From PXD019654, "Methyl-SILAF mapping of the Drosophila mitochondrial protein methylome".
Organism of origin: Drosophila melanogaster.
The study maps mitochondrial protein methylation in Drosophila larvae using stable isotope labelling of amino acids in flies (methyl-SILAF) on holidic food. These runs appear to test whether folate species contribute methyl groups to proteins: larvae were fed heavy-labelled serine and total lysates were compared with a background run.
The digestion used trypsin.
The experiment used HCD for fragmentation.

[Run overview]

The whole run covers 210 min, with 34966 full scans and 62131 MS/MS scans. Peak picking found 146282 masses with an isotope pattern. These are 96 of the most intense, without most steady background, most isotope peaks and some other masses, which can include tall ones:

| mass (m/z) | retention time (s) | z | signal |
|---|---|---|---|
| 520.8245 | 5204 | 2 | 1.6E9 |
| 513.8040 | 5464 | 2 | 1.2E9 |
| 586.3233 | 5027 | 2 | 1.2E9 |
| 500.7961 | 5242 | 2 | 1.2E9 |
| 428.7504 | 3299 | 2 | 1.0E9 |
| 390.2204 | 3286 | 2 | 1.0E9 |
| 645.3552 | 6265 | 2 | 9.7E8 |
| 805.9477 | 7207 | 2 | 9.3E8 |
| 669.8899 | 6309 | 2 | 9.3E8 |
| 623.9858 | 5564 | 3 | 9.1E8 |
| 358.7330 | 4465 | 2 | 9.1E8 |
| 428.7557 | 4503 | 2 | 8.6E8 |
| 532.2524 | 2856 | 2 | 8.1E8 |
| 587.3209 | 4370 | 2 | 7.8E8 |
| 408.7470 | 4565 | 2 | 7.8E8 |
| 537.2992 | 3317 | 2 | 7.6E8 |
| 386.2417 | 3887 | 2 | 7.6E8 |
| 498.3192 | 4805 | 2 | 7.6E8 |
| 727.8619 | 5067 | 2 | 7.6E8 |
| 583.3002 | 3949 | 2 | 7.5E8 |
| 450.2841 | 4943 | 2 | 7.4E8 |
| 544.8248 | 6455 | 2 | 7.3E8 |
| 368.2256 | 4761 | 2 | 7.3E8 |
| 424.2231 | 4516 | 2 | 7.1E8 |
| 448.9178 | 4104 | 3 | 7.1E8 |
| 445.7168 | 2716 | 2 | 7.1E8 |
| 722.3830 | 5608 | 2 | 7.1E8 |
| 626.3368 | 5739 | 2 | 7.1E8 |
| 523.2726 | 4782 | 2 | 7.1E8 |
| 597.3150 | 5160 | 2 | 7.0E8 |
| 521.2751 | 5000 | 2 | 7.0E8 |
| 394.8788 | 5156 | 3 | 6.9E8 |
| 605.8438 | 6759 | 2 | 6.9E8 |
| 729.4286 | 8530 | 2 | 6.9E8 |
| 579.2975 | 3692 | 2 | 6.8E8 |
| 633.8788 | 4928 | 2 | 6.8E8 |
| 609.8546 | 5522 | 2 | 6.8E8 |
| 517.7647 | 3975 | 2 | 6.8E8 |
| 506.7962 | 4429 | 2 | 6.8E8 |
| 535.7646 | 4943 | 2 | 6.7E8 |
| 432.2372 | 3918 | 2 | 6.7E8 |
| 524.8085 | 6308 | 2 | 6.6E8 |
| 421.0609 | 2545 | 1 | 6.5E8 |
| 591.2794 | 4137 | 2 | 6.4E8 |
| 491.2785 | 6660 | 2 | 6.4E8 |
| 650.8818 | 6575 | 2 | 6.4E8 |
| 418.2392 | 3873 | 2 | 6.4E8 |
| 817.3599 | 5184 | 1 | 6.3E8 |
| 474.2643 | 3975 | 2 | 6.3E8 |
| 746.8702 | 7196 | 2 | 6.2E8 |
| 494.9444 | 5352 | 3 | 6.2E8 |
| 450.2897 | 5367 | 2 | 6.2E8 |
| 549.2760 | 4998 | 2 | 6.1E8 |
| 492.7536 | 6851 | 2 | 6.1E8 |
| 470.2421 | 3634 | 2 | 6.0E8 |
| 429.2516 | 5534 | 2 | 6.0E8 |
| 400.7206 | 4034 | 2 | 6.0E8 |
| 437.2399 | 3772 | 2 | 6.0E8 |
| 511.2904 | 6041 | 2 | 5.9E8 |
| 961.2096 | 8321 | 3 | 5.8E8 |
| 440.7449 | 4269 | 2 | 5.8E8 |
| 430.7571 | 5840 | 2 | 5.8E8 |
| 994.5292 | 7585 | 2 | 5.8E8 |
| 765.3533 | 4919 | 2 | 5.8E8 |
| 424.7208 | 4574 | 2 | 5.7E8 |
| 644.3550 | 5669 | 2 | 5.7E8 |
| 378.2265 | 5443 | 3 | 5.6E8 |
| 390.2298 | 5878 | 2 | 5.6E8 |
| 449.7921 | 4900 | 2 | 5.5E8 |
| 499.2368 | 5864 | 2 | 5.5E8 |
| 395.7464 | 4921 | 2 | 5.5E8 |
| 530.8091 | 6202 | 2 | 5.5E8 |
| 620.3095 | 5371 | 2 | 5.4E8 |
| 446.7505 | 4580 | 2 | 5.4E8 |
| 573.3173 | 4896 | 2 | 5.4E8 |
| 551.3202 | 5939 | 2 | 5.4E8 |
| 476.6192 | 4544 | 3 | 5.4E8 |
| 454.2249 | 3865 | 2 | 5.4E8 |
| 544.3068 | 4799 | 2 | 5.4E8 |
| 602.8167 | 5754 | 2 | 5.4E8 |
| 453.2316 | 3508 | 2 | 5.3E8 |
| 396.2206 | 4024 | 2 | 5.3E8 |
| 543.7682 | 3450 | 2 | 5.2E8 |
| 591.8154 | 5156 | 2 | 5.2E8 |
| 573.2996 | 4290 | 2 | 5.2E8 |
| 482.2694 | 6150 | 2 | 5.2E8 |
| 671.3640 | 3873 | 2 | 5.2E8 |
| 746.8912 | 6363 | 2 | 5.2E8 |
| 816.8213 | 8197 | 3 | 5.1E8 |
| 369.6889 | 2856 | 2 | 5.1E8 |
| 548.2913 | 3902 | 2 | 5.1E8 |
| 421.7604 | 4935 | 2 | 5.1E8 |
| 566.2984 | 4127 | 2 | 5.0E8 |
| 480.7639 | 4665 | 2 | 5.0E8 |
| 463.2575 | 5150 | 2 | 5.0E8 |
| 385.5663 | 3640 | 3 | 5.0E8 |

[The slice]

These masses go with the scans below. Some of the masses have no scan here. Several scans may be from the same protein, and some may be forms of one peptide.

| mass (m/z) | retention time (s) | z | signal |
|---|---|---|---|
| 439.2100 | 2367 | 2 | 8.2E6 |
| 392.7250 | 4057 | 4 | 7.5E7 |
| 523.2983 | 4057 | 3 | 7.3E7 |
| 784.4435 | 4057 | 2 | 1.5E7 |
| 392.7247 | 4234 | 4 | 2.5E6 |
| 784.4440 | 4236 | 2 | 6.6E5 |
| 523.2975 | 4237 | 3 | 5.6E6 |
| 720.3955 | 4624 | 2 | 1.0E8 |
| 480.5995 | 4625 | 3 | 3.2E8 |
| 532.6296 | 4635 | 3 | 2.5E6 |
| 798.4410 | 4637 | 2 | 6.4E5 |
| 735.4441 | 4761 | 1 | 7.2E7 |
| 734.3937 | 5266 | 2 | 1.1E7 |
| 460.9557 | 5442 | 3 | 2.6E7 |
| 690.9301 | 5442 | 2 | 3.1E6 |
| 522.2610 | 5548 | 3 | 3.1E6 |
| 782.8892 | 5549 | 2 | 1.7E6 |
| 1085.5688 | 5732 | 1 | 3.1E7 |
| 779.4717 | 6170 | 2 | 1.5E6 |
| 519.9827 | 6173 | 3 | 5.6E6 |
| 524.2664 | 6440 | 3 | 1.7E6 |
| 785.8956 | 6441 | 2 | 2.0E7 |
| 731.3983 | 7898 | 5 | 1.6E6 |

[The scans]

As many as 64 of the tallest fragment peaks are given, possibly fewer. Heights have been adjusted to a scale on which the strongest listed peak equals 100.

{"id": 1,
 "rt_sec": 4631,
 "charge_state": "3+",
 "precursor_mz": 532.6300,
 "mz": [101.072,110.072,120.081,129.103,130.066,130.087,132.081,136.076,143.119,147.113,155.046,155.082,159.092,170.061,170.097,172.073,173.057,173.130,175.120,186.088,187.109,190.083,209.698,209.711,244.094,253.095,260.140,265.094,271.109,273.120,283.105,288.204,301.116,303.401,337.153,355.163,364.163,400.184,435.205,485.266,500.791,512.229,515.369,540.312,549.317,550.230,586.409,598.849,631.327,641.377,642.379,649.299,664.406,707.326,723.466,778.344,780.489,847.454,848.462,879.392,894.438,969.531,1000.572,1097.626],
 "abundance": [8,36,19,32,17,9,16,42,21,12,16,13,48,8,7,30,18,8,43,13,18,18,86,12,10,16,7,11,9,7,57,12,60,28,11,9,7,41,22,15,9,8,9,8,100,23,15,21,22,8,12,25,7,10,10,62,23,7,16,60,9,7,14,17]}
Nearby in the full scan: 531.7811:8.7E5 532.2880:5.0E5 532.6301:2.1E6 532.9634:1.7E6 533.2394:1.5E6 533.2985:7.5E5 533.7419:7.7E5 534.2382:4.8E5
Peptide: (fo)-SGQVVPGYGHAVLRK (85%) or S(fo)GQVVPGYGHAVLRK (5%)
Localization is not certain.
Annotation for the leading candidate:
immonium Q: 101.072
immonium H: 110.072
y1-H2O: 129.103
y1-NH3: 130.087
immonium Y: 136.076
y1: 147.113
b2-H2O: 155.046
b2: 173.057
a3: 273.120
b3-H2O: 283.105
b3: 301.116
b4: 400.184
y9^2: 500.791
PGYGH internal: 512.229
y4: 515.369
y10^2: 549.317
y5: 586.409
y11^2: 598.849
y6: 723.466
y7: 780.489
y9: 1000.572
y10: 1097.626

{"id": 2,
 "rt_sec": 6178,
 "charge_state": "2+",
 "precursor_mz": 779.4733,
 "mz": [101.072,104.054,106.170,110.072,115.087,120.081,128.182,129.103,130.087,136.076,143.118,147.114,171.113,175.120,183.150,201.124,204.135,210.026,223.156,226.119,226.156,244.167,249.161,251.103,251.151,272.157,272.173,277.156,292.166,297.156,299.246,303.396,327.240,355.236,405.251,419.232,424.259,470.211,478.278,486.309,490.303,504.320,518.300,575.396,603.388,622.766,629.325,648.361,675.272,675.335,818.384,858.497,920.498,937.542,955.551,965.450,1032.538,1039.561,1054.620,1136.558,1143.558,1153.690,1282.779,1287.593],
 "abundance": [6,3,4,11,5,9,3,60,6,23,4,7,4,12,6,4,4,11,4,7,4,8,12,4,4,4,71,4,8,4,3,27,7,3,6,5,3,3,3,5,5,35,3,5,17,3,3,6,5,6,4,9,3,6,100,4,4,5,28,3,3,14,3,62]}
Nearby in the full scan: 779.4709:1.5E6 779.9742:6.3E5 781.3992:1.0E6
Peptide: IYKVVPPILTETGK (99%)
Annotation:
y1-H2O: 129.103
y1-NH3: 130.087
immonium Y: 136.076
y1: 147.114
y2: 204.135
a2: 249.161
b2: 277.156
KVV internal: 327.240
b3: 405.251
y9^2: 478.278
b4-H2O: 486.309
YKVV internal: 490.303
b4: 504.320
a5: 575.396
b5: 603.388
y6: 648.361
y8: 858.497
y9-H2O: 937.542
y9: 955.551
y10: 1054.620
y11: 1153.690

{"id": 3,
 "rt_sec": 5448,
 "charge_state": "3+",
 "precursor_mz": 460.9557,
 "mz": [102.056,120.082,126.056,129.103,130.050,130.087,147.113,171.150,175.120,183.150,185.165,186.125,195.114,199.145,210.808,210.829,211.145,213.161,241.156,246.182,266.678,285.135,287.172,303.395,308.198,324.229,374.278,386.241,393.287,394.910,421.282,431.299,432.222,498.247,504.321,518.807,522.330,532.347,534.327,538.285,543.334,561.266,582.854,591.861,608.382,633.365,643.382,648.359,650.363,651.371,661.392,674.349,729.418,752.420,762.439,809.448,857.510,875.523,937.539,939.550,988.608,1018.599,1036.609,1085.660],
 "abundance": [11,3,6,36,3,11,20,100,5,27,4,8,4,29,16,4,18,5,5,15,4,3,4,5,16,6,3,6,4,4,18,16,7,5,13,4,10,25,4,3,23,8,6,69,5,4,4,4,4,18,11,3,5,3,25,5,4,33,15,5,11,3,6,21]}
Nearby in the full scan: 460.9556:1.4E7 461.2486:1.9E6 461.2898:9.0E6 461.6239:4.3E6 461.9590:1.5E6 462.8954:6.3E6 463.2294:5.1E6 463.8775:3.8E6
Peptide: VVPPILTETGKVK (99%)
Annotation:
immonium E: 102.056
y1-H2O: 129.103
y1-NH3: 130.087
y1: 147.113
a2: 171.150
PI-CO internal: 183.150
GK internal: 186.125
PP internal: 195.114
b2: 199.145
PI internal: 211.145
y2: 246.182
y5^2: 266.678
TGK internal: 287.172
PPI internal: 308.198
PIL internal: 324.229
y3: 374.278
TGKV internal: 386.241
y11^3: 394.910
PPIL internal: 421.282
y4: 431.299
PPILT internal: 522.330
y5: 532.347
y10-H2O^2: 534.327
y10^2: 543.334
y11-H2O^2: 582.854
y11^2: 591.861
y6-H2O: 643.382
PPILTE internal: 651.371
y6: 661.392
y7: 762.439
y8-H2O: 857.510
y8: 875.523
y9: 988.608
y10: 1085.660
Probable co-eluting peptide: FHNVPLLEGAER (3+), giving y1 175.120, b2 285.135, y4 432.222, b4 498.247, y5 561.266, y6 674.349

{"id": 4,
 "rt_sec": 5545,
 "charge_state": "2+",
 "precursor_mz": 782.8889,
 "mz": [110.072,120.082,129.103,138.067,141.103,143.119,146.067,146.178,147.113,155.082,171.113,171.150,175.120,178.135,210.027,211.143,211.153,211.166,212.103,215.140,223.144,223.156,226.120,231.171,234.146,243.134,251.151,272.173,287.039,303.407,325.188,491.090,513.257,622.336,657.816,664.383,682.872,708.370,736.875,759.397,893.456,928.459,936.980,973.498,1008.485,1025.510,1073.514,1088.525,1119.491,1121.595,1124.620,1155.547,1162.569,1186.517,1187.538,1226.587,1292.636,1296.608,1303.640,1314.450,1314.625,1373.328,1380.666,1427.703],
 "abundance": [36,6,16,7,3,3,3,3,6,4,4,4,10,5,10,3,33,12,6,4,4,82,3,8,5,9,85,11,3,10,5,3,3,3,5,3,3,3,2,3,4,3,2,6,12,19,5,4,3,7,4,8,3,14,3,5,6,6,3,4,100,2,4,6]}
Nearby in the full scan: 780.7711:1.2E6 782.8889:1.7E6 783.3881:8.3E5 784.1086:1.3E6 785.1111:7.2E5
Peptide: HLPEDETFQLVSK and a sodium ion in place of a proton (+21.982 Da), position not fixed by the fragments (90%)
Annotation:
immonium H: 110.072
immonium F: 120.082
y1-H2O: 129.103
y1: 147.113
LP internal: 211.143
a2: 223.156
y2: 234.146
b2: 251.151
y11^2: 657.816
y8: 973.498
y9: 1088.525
y11-H2O: 1296.608
y11: 1314.625
y12: 1427.703

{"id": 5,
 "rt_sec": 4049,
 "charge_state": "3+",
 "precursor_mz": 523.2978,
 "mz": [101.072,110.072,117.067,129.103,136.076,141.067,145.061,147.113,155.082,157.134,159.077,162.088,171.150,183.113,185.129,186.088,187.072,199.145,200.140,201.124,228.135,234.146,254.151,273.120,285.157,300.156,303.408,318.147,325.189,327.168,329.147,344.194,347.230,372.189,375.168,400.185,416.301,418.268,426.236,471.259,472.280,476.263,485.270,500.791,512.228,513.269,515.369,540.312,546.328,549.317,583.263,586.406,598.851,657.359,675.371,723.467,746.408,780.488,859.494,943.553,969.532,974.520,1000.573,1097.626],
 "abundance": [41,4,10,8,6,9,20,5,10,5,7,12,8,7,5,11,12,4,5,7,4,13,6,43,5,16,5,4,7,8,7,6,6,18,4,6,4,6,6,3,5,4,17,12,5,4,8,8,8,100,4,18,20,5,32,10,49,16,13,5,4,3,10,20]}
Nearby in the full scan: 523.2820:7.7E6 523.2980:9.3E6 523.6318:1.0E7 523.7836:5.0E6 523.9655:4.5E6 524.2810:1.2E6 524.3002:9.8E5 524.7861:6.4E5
Against scan 1, this peptide measures about 28.00 Da lighter. The peaks in common include that scan's y5, y6, y7, y9, y9^2, y10, y10^2 and y11^2. Shifted by that mass: scan 1's b2 to 145.061, b3 to 273.120, b4 to 372.189.
Peptide: SGQVVPGYGHAVLRK (99%)
Annotation:
immonium Q: 101.072
immonium H: 110.072
a2: 117.067
y1-H2O: 129.103
immonium Y: 136.076
b2: 145.061
y1: 147.113
PG internal: 155.082
VV-CO internal: 171.150
GQ internal: 186.088
VV internal: 199.145
y3-NH3^2: 200.140
QV internal: 228.135
VPG internal: 254.151
b3: 273.120
GQV internal: 285.157
PGY internal: 318.147
a4: 344.194
b4: 372.189
PGYG internal: 375.168
y3: 416.301
b5: 471.259
y8^2: 472.280
y9^2: 500.791
PGYGH internal: 512.228
y4: 515.369
y10^2: 549.317
PGYGHA internal: 583.263
y5: 586.406
y11^2: 598.851
y6: 723.467
y7: 780.488
y8: 943.553
y9: 1000.573
y10: 1097.626
Probable co-eluting peptide: ADLAEQAISK (2+), giving b2 187.072, y2 234.146, b3 300.156, y3 347.230, y4 418.268, y5 546.328, y6 675.371, y7 746.408, y8 859.494, y9 974.520

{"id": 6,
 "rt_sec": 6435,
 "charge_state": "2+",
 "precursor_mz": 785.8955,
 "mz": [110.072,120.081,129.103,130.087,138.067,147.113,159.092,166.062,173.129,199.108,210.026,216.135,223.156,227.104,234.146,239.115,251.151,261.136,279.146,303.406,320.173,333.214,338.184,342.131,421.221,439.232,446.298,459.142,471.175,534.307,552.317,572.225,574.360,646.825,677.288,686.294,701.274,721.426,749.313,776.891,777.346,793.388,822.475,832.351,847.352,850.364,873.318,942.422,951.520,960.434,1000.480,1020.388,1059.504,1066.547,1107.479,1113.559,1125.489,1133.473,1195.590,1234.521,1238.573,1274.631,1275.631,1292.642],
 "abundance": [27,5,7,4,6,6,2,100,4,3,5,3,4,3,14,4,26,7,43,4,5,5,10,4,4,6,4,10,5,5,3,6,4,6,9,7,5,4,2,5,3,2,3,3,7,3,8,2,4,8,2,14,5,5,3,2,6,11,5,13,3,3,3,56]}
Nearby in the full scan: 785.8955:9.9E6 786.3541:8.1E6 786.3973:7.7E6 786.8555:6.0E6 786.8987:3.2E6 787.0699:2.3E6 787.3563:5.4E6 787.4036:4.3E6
Peptide: (fo)-HLPEDETFQLVSK (85%) or other (15%)
Annotation:
immonium H: 110.072
immonium F: 120.081
y1-H2O: 129.103
y1-NH3: 130.087
a1: 138.067
y1: 147.113
b1: 166.062
PE-CO internal: 199.108
y2-H2O: 216.135
PE internal: 227.104
y2: 234.146
a2: 251.151
b2-H2O: 261.136
b2: 279.146
y3: 333.214
PED internal: 342.131
y4: 446.298
PEDE internal: 471.175
PEDET internal: 572.225
y5: 574.360
y11^2: 646.825
y6: 721.426
b6: 749.313
p-H2O^2: 776.891
y7: 822.475
b7-H2O: 832.351
b7: 850.364
y8: 951.520
y9: 1066.547
b9-H2O: 1107.479
b9: 1125.489
y10: 1195.590
b10: 1238.573
y11-H2O: 1274.631
y11-H2O+i: 1275.631
y11: 1292.642

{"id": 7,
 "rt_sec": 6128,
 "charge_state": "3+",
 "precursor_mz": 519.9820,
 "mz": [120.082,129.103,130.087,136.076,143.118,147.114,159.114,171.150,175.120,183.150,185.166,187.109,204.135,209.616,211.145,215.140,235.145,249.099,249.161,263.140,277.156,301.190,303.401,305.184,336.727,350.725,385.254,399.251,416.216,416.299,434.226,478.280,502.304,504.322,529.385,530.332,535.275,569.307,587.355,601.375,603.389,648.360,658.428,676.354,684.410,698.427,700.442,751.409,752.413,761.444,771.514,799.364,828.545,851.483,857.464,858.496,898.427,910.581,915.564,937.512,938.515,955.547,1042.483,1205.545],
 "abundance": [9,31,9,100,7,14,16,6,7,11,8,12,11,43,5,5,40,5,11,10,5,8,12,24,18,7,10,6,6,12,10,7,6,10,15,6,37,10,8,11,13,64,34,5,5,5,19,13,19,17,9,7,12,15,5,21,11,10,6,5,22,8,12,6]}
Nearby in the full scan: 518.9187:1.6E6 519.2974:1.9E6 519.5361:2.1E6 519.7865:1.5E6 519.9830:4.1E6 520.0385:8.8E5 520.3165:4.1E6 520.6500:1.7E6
Same neutral mass as scan 2, in a different charge state. The peaks in common include that scan's b4, b5, y1, y2, y6, y8, y9 and y9^2.
Peptide: IYKVVPPILTETGK (99%)
Annotation:
y1-H2O: 129.103
y1-NH3: 130.087
immonium Y: 136.076
y1: 147.114
PI-CO internal: 183.150
y2-NH3: 187.109
y2: 204.135
PI internal: 211.145
LT internal: 215.140
a2: 249.161
b2: 277.156
y3: 305.184
b6^2: 350.725
b7^2: 399.251
y4-H2O: 416.216
y4: 434.226
y9^2: 478.280
b4: 504.322
y5: 535.275
b5: 603.389
y6: 648.360
b6: 700.442
y7: 761.444
y8: 858.496
b8: 910.581
y9: 955.547

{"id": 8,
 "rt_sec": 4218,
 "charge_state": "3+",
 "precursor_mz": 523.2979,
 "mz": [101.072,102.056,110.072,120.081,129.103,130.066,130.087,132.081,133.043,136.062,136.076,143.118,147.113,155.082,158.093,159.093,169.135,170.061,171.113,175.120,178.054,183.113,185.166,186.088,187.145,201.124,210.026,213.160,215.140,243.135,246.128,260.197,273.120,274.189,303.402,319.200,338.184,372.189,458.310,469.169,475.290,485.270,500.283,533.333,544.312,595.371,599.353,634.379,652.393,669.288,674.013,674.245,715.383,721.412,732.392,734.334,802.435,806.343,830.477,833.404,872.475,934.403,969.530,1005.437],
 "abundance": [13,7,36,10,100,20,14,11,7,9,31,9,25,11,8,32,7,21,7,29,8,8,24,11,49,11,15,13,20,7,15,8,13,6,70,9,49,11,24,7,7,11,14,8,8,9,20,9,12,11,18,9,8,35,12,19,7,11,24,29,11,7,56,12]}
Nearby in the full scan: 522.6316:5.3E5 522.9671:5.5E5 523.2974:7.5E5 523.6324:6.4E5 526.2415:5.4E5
Peptide: KSGQVVPGYGHAVLR (99%)
Annotation:
immonium Q: 101.072
immonium H: 110.072
immonium Y: 136.076
y1-NH3: 158.093
y1: 175.120
SGQ internal: 273.120
SGQV internal: 372.189
y4: 458.310
y9^2: 485.270
b5: 500.283
y5: 595.371
b6: 599.353
y6: 652.393
y8: 872.475
y9: 969.530

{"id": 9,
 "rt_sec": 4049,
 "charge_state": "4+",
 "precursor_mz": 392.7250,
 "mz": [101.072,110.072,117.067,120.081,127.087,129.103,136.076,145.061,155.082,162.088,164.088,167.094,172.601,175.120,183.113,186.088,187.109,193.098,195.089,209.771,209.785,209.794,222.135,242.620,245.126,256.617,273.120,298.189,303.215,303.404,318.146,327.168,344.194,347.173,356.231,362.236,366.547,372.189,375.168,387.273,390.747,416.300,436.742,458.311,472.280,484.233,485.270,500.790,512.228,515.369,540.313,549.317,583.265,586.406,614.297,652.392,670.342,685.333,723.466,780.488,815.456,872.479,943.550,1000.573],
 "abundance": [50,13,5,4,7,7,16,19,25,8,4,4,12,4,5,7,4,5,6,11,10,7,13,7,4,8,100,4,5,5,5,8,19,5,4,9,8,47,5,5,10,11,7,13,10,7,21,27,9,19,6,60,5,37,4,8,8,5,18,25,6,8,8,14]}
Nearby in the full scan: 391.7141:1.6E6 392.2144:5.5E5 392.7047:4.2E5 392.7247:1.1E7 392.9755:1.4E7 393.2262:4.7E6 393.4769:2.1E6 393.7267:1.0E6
The same neutral mass as scan 5, in a different charge state and at about the same time. Recurring here: that scan's y5, y6, y7, y8, y8^2, y9, y9^2 and y10^2.
Peptide: SGQVVPGYGHAVLRK (99%)
Annotation:
immonium Q: 101.072
immonium H: 110.072
a2: 117.067
PG-CO internal: 127.087
y1-H2O: 129.103
immonium Y: 136.076
b2: 145.061
PG internal: 155.082
GH-CO internal: 167.094
GQ internal: 186.088
GH internal: 195.089
a3: 245.126
b3: 273.120
y2: 303.215
PGY internal: 318.146
a4: 344.194
y6^2: 362.236
y10^3: 366.547
b4: 372.189
PGYG internal: 375.168
y7^2: 390.747
y3: 416.300
y8^2: 472.280
y9^2: 500.790
PGYGH internal: 512.228
y4: 515.369
y10^2: 549.317
PGYGHA internal: 583.265
y5: 586.406
y6: 723.466
y7: 780.488
y8: 943.550
y9: 1000.573

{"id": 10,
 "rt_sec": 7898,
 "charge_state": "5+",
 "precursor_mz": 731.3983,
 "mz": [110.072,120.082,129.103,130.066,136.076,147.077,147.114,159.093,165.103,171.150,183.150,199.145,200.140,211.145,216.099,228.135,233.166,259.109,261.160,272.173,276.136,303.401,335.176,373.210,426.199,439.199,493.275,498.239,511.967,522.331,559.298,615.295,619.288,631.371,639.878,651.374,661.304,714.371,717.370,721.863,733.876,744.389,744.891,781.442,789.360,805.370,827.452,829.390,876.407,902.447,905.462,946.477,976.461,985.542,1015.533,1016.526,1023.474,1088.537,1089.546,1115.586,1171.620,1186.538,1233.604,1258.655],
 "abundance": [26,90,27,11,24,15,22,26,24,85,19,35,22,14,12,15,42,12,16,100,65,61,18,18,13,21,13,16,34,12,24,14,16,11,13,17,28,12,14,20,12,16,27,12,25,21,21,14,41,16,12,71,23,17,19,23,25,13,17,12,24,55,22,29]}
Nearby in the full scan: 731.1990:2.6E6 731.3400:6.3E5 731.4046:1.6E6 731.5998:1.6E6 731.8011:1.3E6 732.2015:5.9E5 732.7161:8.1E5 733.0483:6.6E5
Peptide: VVPPILTETGKVKNPWPNVDAHSGVLLQYYGMK via the M+2 peak (80%) or VVPPILTETGKVKN(deam)PWPNVDAHSGVLLQYYGMK via the M+1 peak (5%)
A deamidated peptide is hard to tell from a heavier isotope of the unmodified one.
Annotation for the leading candidate:
immonium H: 110.072
y1-H2O: 129.103
immonium Y: 136.076
y1: 147.114
immonium W: 159.093
a2: 171.150
b2: 199.145
y3: 335.176
PNVD internal: 426.199
y4: 498.239
PPILT internal: 522.331
PPILTE internal: 651.374
y5: 661.304
y13^2: 733.876
y6: 789.360
b23^3: 827.452
y7: 902.447
y17^2: 946.477
y8: 1015.533
y10: 1171.620
y11: 1258.655

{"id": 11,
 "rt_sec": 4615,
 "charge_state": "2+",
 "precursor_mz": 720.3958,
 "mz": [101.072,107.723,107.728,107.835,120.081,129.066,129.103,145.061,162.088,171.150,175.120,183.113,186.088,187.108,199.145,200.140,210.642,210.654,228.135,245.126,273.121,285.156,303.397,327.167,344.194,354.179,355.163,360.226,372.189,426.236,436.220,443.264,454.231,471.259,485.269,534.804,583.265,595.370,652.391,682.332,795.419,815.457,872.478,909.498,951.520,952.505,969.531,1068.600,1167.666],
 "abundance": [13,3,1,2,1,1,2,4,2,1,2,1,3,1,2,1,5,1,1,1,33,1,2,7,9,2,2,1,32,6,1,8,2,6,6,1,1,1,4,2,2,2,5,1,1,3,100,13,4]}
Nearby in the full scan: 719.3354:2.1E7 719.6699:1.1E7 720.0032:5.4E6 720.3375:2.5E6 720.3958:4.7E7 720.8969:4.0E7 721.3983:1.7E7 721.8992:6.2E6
Against scan 9, this peptide measures about 128.09 Da lighter. Recurring here: scan 9's b2, b3 and b4. Moved by the same mass: that scan's y2 to 175.120 (y1 here), y6 to 595.370 (y5 here), y7 to 652.391 (y6 here), y8 to 815.457 (y7 here), y9 to 872.478 (y8 here).
Peptide: SGQVVPGYGHAVLR (99%)
Annotation:
immonium Q: 101.072
b2: 145.061
VV-CO internal: 171.150
y1: 175.120
GQ internal: 186.088
VV internal: 199.145
QV-CO internal: 200.140
QV internal: 228.135
a3: 245.126
b3: 273.121
GQV internal: 285.156
a4: 344.194
b4-H2O: 354.179
b4-NH3: 355.163
b4: 372.189
a5: 443.264
b5-NH3: 454.231
b5: 471.259
y9^2: 485.269
y10^2: 534.804
PGYGHA internal: 583.265
y5: 595.370
y6: 652.391
y7: 815.457
y8: 872.478
y9-NH3: 952.505
y9: 969.531
y10: 1068.600
y11: 1167.666

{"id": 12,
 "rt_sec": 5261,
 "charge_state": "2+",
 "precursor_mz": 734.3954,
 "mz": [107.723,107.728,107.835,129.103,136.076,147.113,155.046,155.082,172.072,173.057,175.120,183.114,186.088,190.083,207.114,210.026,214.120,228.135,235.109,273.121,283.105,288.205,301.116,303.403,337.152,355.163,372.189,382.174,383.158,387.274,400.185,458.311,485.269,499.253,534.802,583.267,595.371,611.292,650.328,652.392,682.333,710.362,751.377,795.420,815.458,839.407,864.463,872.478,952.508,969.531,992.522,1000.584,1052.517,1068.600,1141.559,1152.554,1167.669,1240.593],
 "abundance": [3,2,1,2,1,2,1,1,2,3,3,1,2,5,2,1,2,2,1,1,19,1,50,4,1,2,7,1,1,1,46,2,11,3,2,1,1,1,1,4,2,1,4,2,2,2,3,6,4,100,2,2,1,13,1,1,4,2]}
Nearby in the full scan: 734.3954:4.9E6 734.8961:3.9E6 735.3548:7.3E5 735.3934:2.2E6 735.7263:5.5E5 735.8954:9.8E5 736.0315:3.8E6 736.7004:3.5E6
Relative to scan 11, the neutral mass is about 28.00 Da heavier. Recurring here: scan 11's y6, y7, y8, y9, y9^2, y10, y10^2 and y11. Moved by the same mass: that scan's b2 to 173.057, b3 to 301.116, b4 to 400.185, b5 to 499.253.
Peptide: (fo)-SGQVVPGYGHAVLR (75%) or S(fo)GQVVPGYGHAVLR (10%) or other (15%)
Localization is not certain.
Annotation for the leading candidate:
immonium Y: 136.076
b2-H2O: 155.046
PG internal: 155.082
b2: 173.057
y1: 175.120
GQ internal: 186.088
QV internal: 228.135
a3: 273.121
b3-H2O: 283.105
y2: 288.205
b3: 301.116
a4: 372.189
b4-H2O: 382.174
b4-NH3: 383.158
y3: 387.274
b4: 400.185
y4: 458.311
y9^2: 485.269
b5: 499.253
y10^2: 534.802
PGYGHA internal: 583.267
y5: 595.371
y6: 652.392
y7: 815.458
y8: 872.478
y9-NH3: 952.508
y9: 969.531
y10: 1068.600
y11: 1167.669

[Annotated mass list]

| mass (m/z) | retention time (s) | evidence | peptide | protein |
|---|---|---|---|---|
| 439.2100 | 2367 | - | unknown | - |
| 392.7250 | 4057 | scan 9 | SGQVVPGYGHAVLRK | Cs1 |
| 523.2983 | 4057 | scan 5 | SGQVVPGYGHAVLRK | Cs1 |
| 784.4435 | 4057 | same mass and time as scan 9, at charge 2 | SGQVVPGYGHAVLRK | Cs1 |
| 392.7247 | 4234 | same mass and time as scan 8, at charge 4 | KSGQVVPGYGHAVLR | Cs1 |
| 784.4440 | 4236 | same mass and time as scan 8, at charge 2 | KSGQVVPGYGHAVLR | Cs1 |
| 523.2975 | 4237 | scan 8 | KSGQVVPGYGHAVLR | Cs1 |
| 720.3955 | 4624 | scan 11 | SGQVVPGYGHAVLR | Cs1 |
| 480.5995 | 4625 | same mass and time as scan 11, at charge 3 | SGQVVPGYGHAVLR | Cs1 |
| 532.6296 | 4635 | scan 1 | (fo)-SGQVVPGYGHAVLRK (site uncertain) | Cs1 |
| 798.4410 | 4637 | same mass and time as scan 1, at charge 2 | (fo)-SGQVVPGYGHAVLRK (site uncertain) | Cs1 |
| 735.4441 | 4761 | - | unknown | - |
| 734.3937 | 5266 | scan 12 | (fo)-SGQVVPGYGHAVLR (site uncertain) | Cs1 |
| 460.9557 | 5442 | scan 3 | VVPPILTETGKVK | Cs1 |
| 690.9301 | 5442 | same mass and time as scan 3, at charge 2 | VVPPILTETGKVK | Cs1 |
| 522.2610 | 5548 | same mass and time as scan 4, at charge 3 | HLPEDETFQLVSK with a sodium ion in place of a proton (+21.982 Da); the site is not settled | Cs1 |
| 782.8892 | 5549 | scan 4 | HLPEDETFQLVSK plus a sodium ion in place of a proton (+21.982 Da), site not determined | Cs1 |
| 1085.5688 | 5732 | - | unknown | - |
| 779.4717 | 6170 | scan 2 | IYKVVPPILTETGK | Cs1 |
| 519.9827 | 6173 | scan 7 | IYKVVPPILTETGK | Cs1 |
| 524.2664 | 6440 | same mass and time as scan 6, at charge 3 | (fo)-HLPEDETFQLVSK | Cs1 |
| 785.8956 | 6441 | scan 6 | (fo)-HLPEDETFQLVSK | Cs1 |
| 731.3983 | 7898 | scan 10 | VVPPILTETGKVKNPWPNVDAHSGVLLQYYGMK via the M+2 peak (uncertain) | Cs1 |

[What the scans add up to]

- Scans 1, 2, 3, 4, 5, 6, 7, 8, 9, 10, 11 and 12: 7 peptides of Probable citrate synthase, mitochondrial (Cs1, Q9W401). These scans cover residues 338-353 and 368-416 of its 464 residues.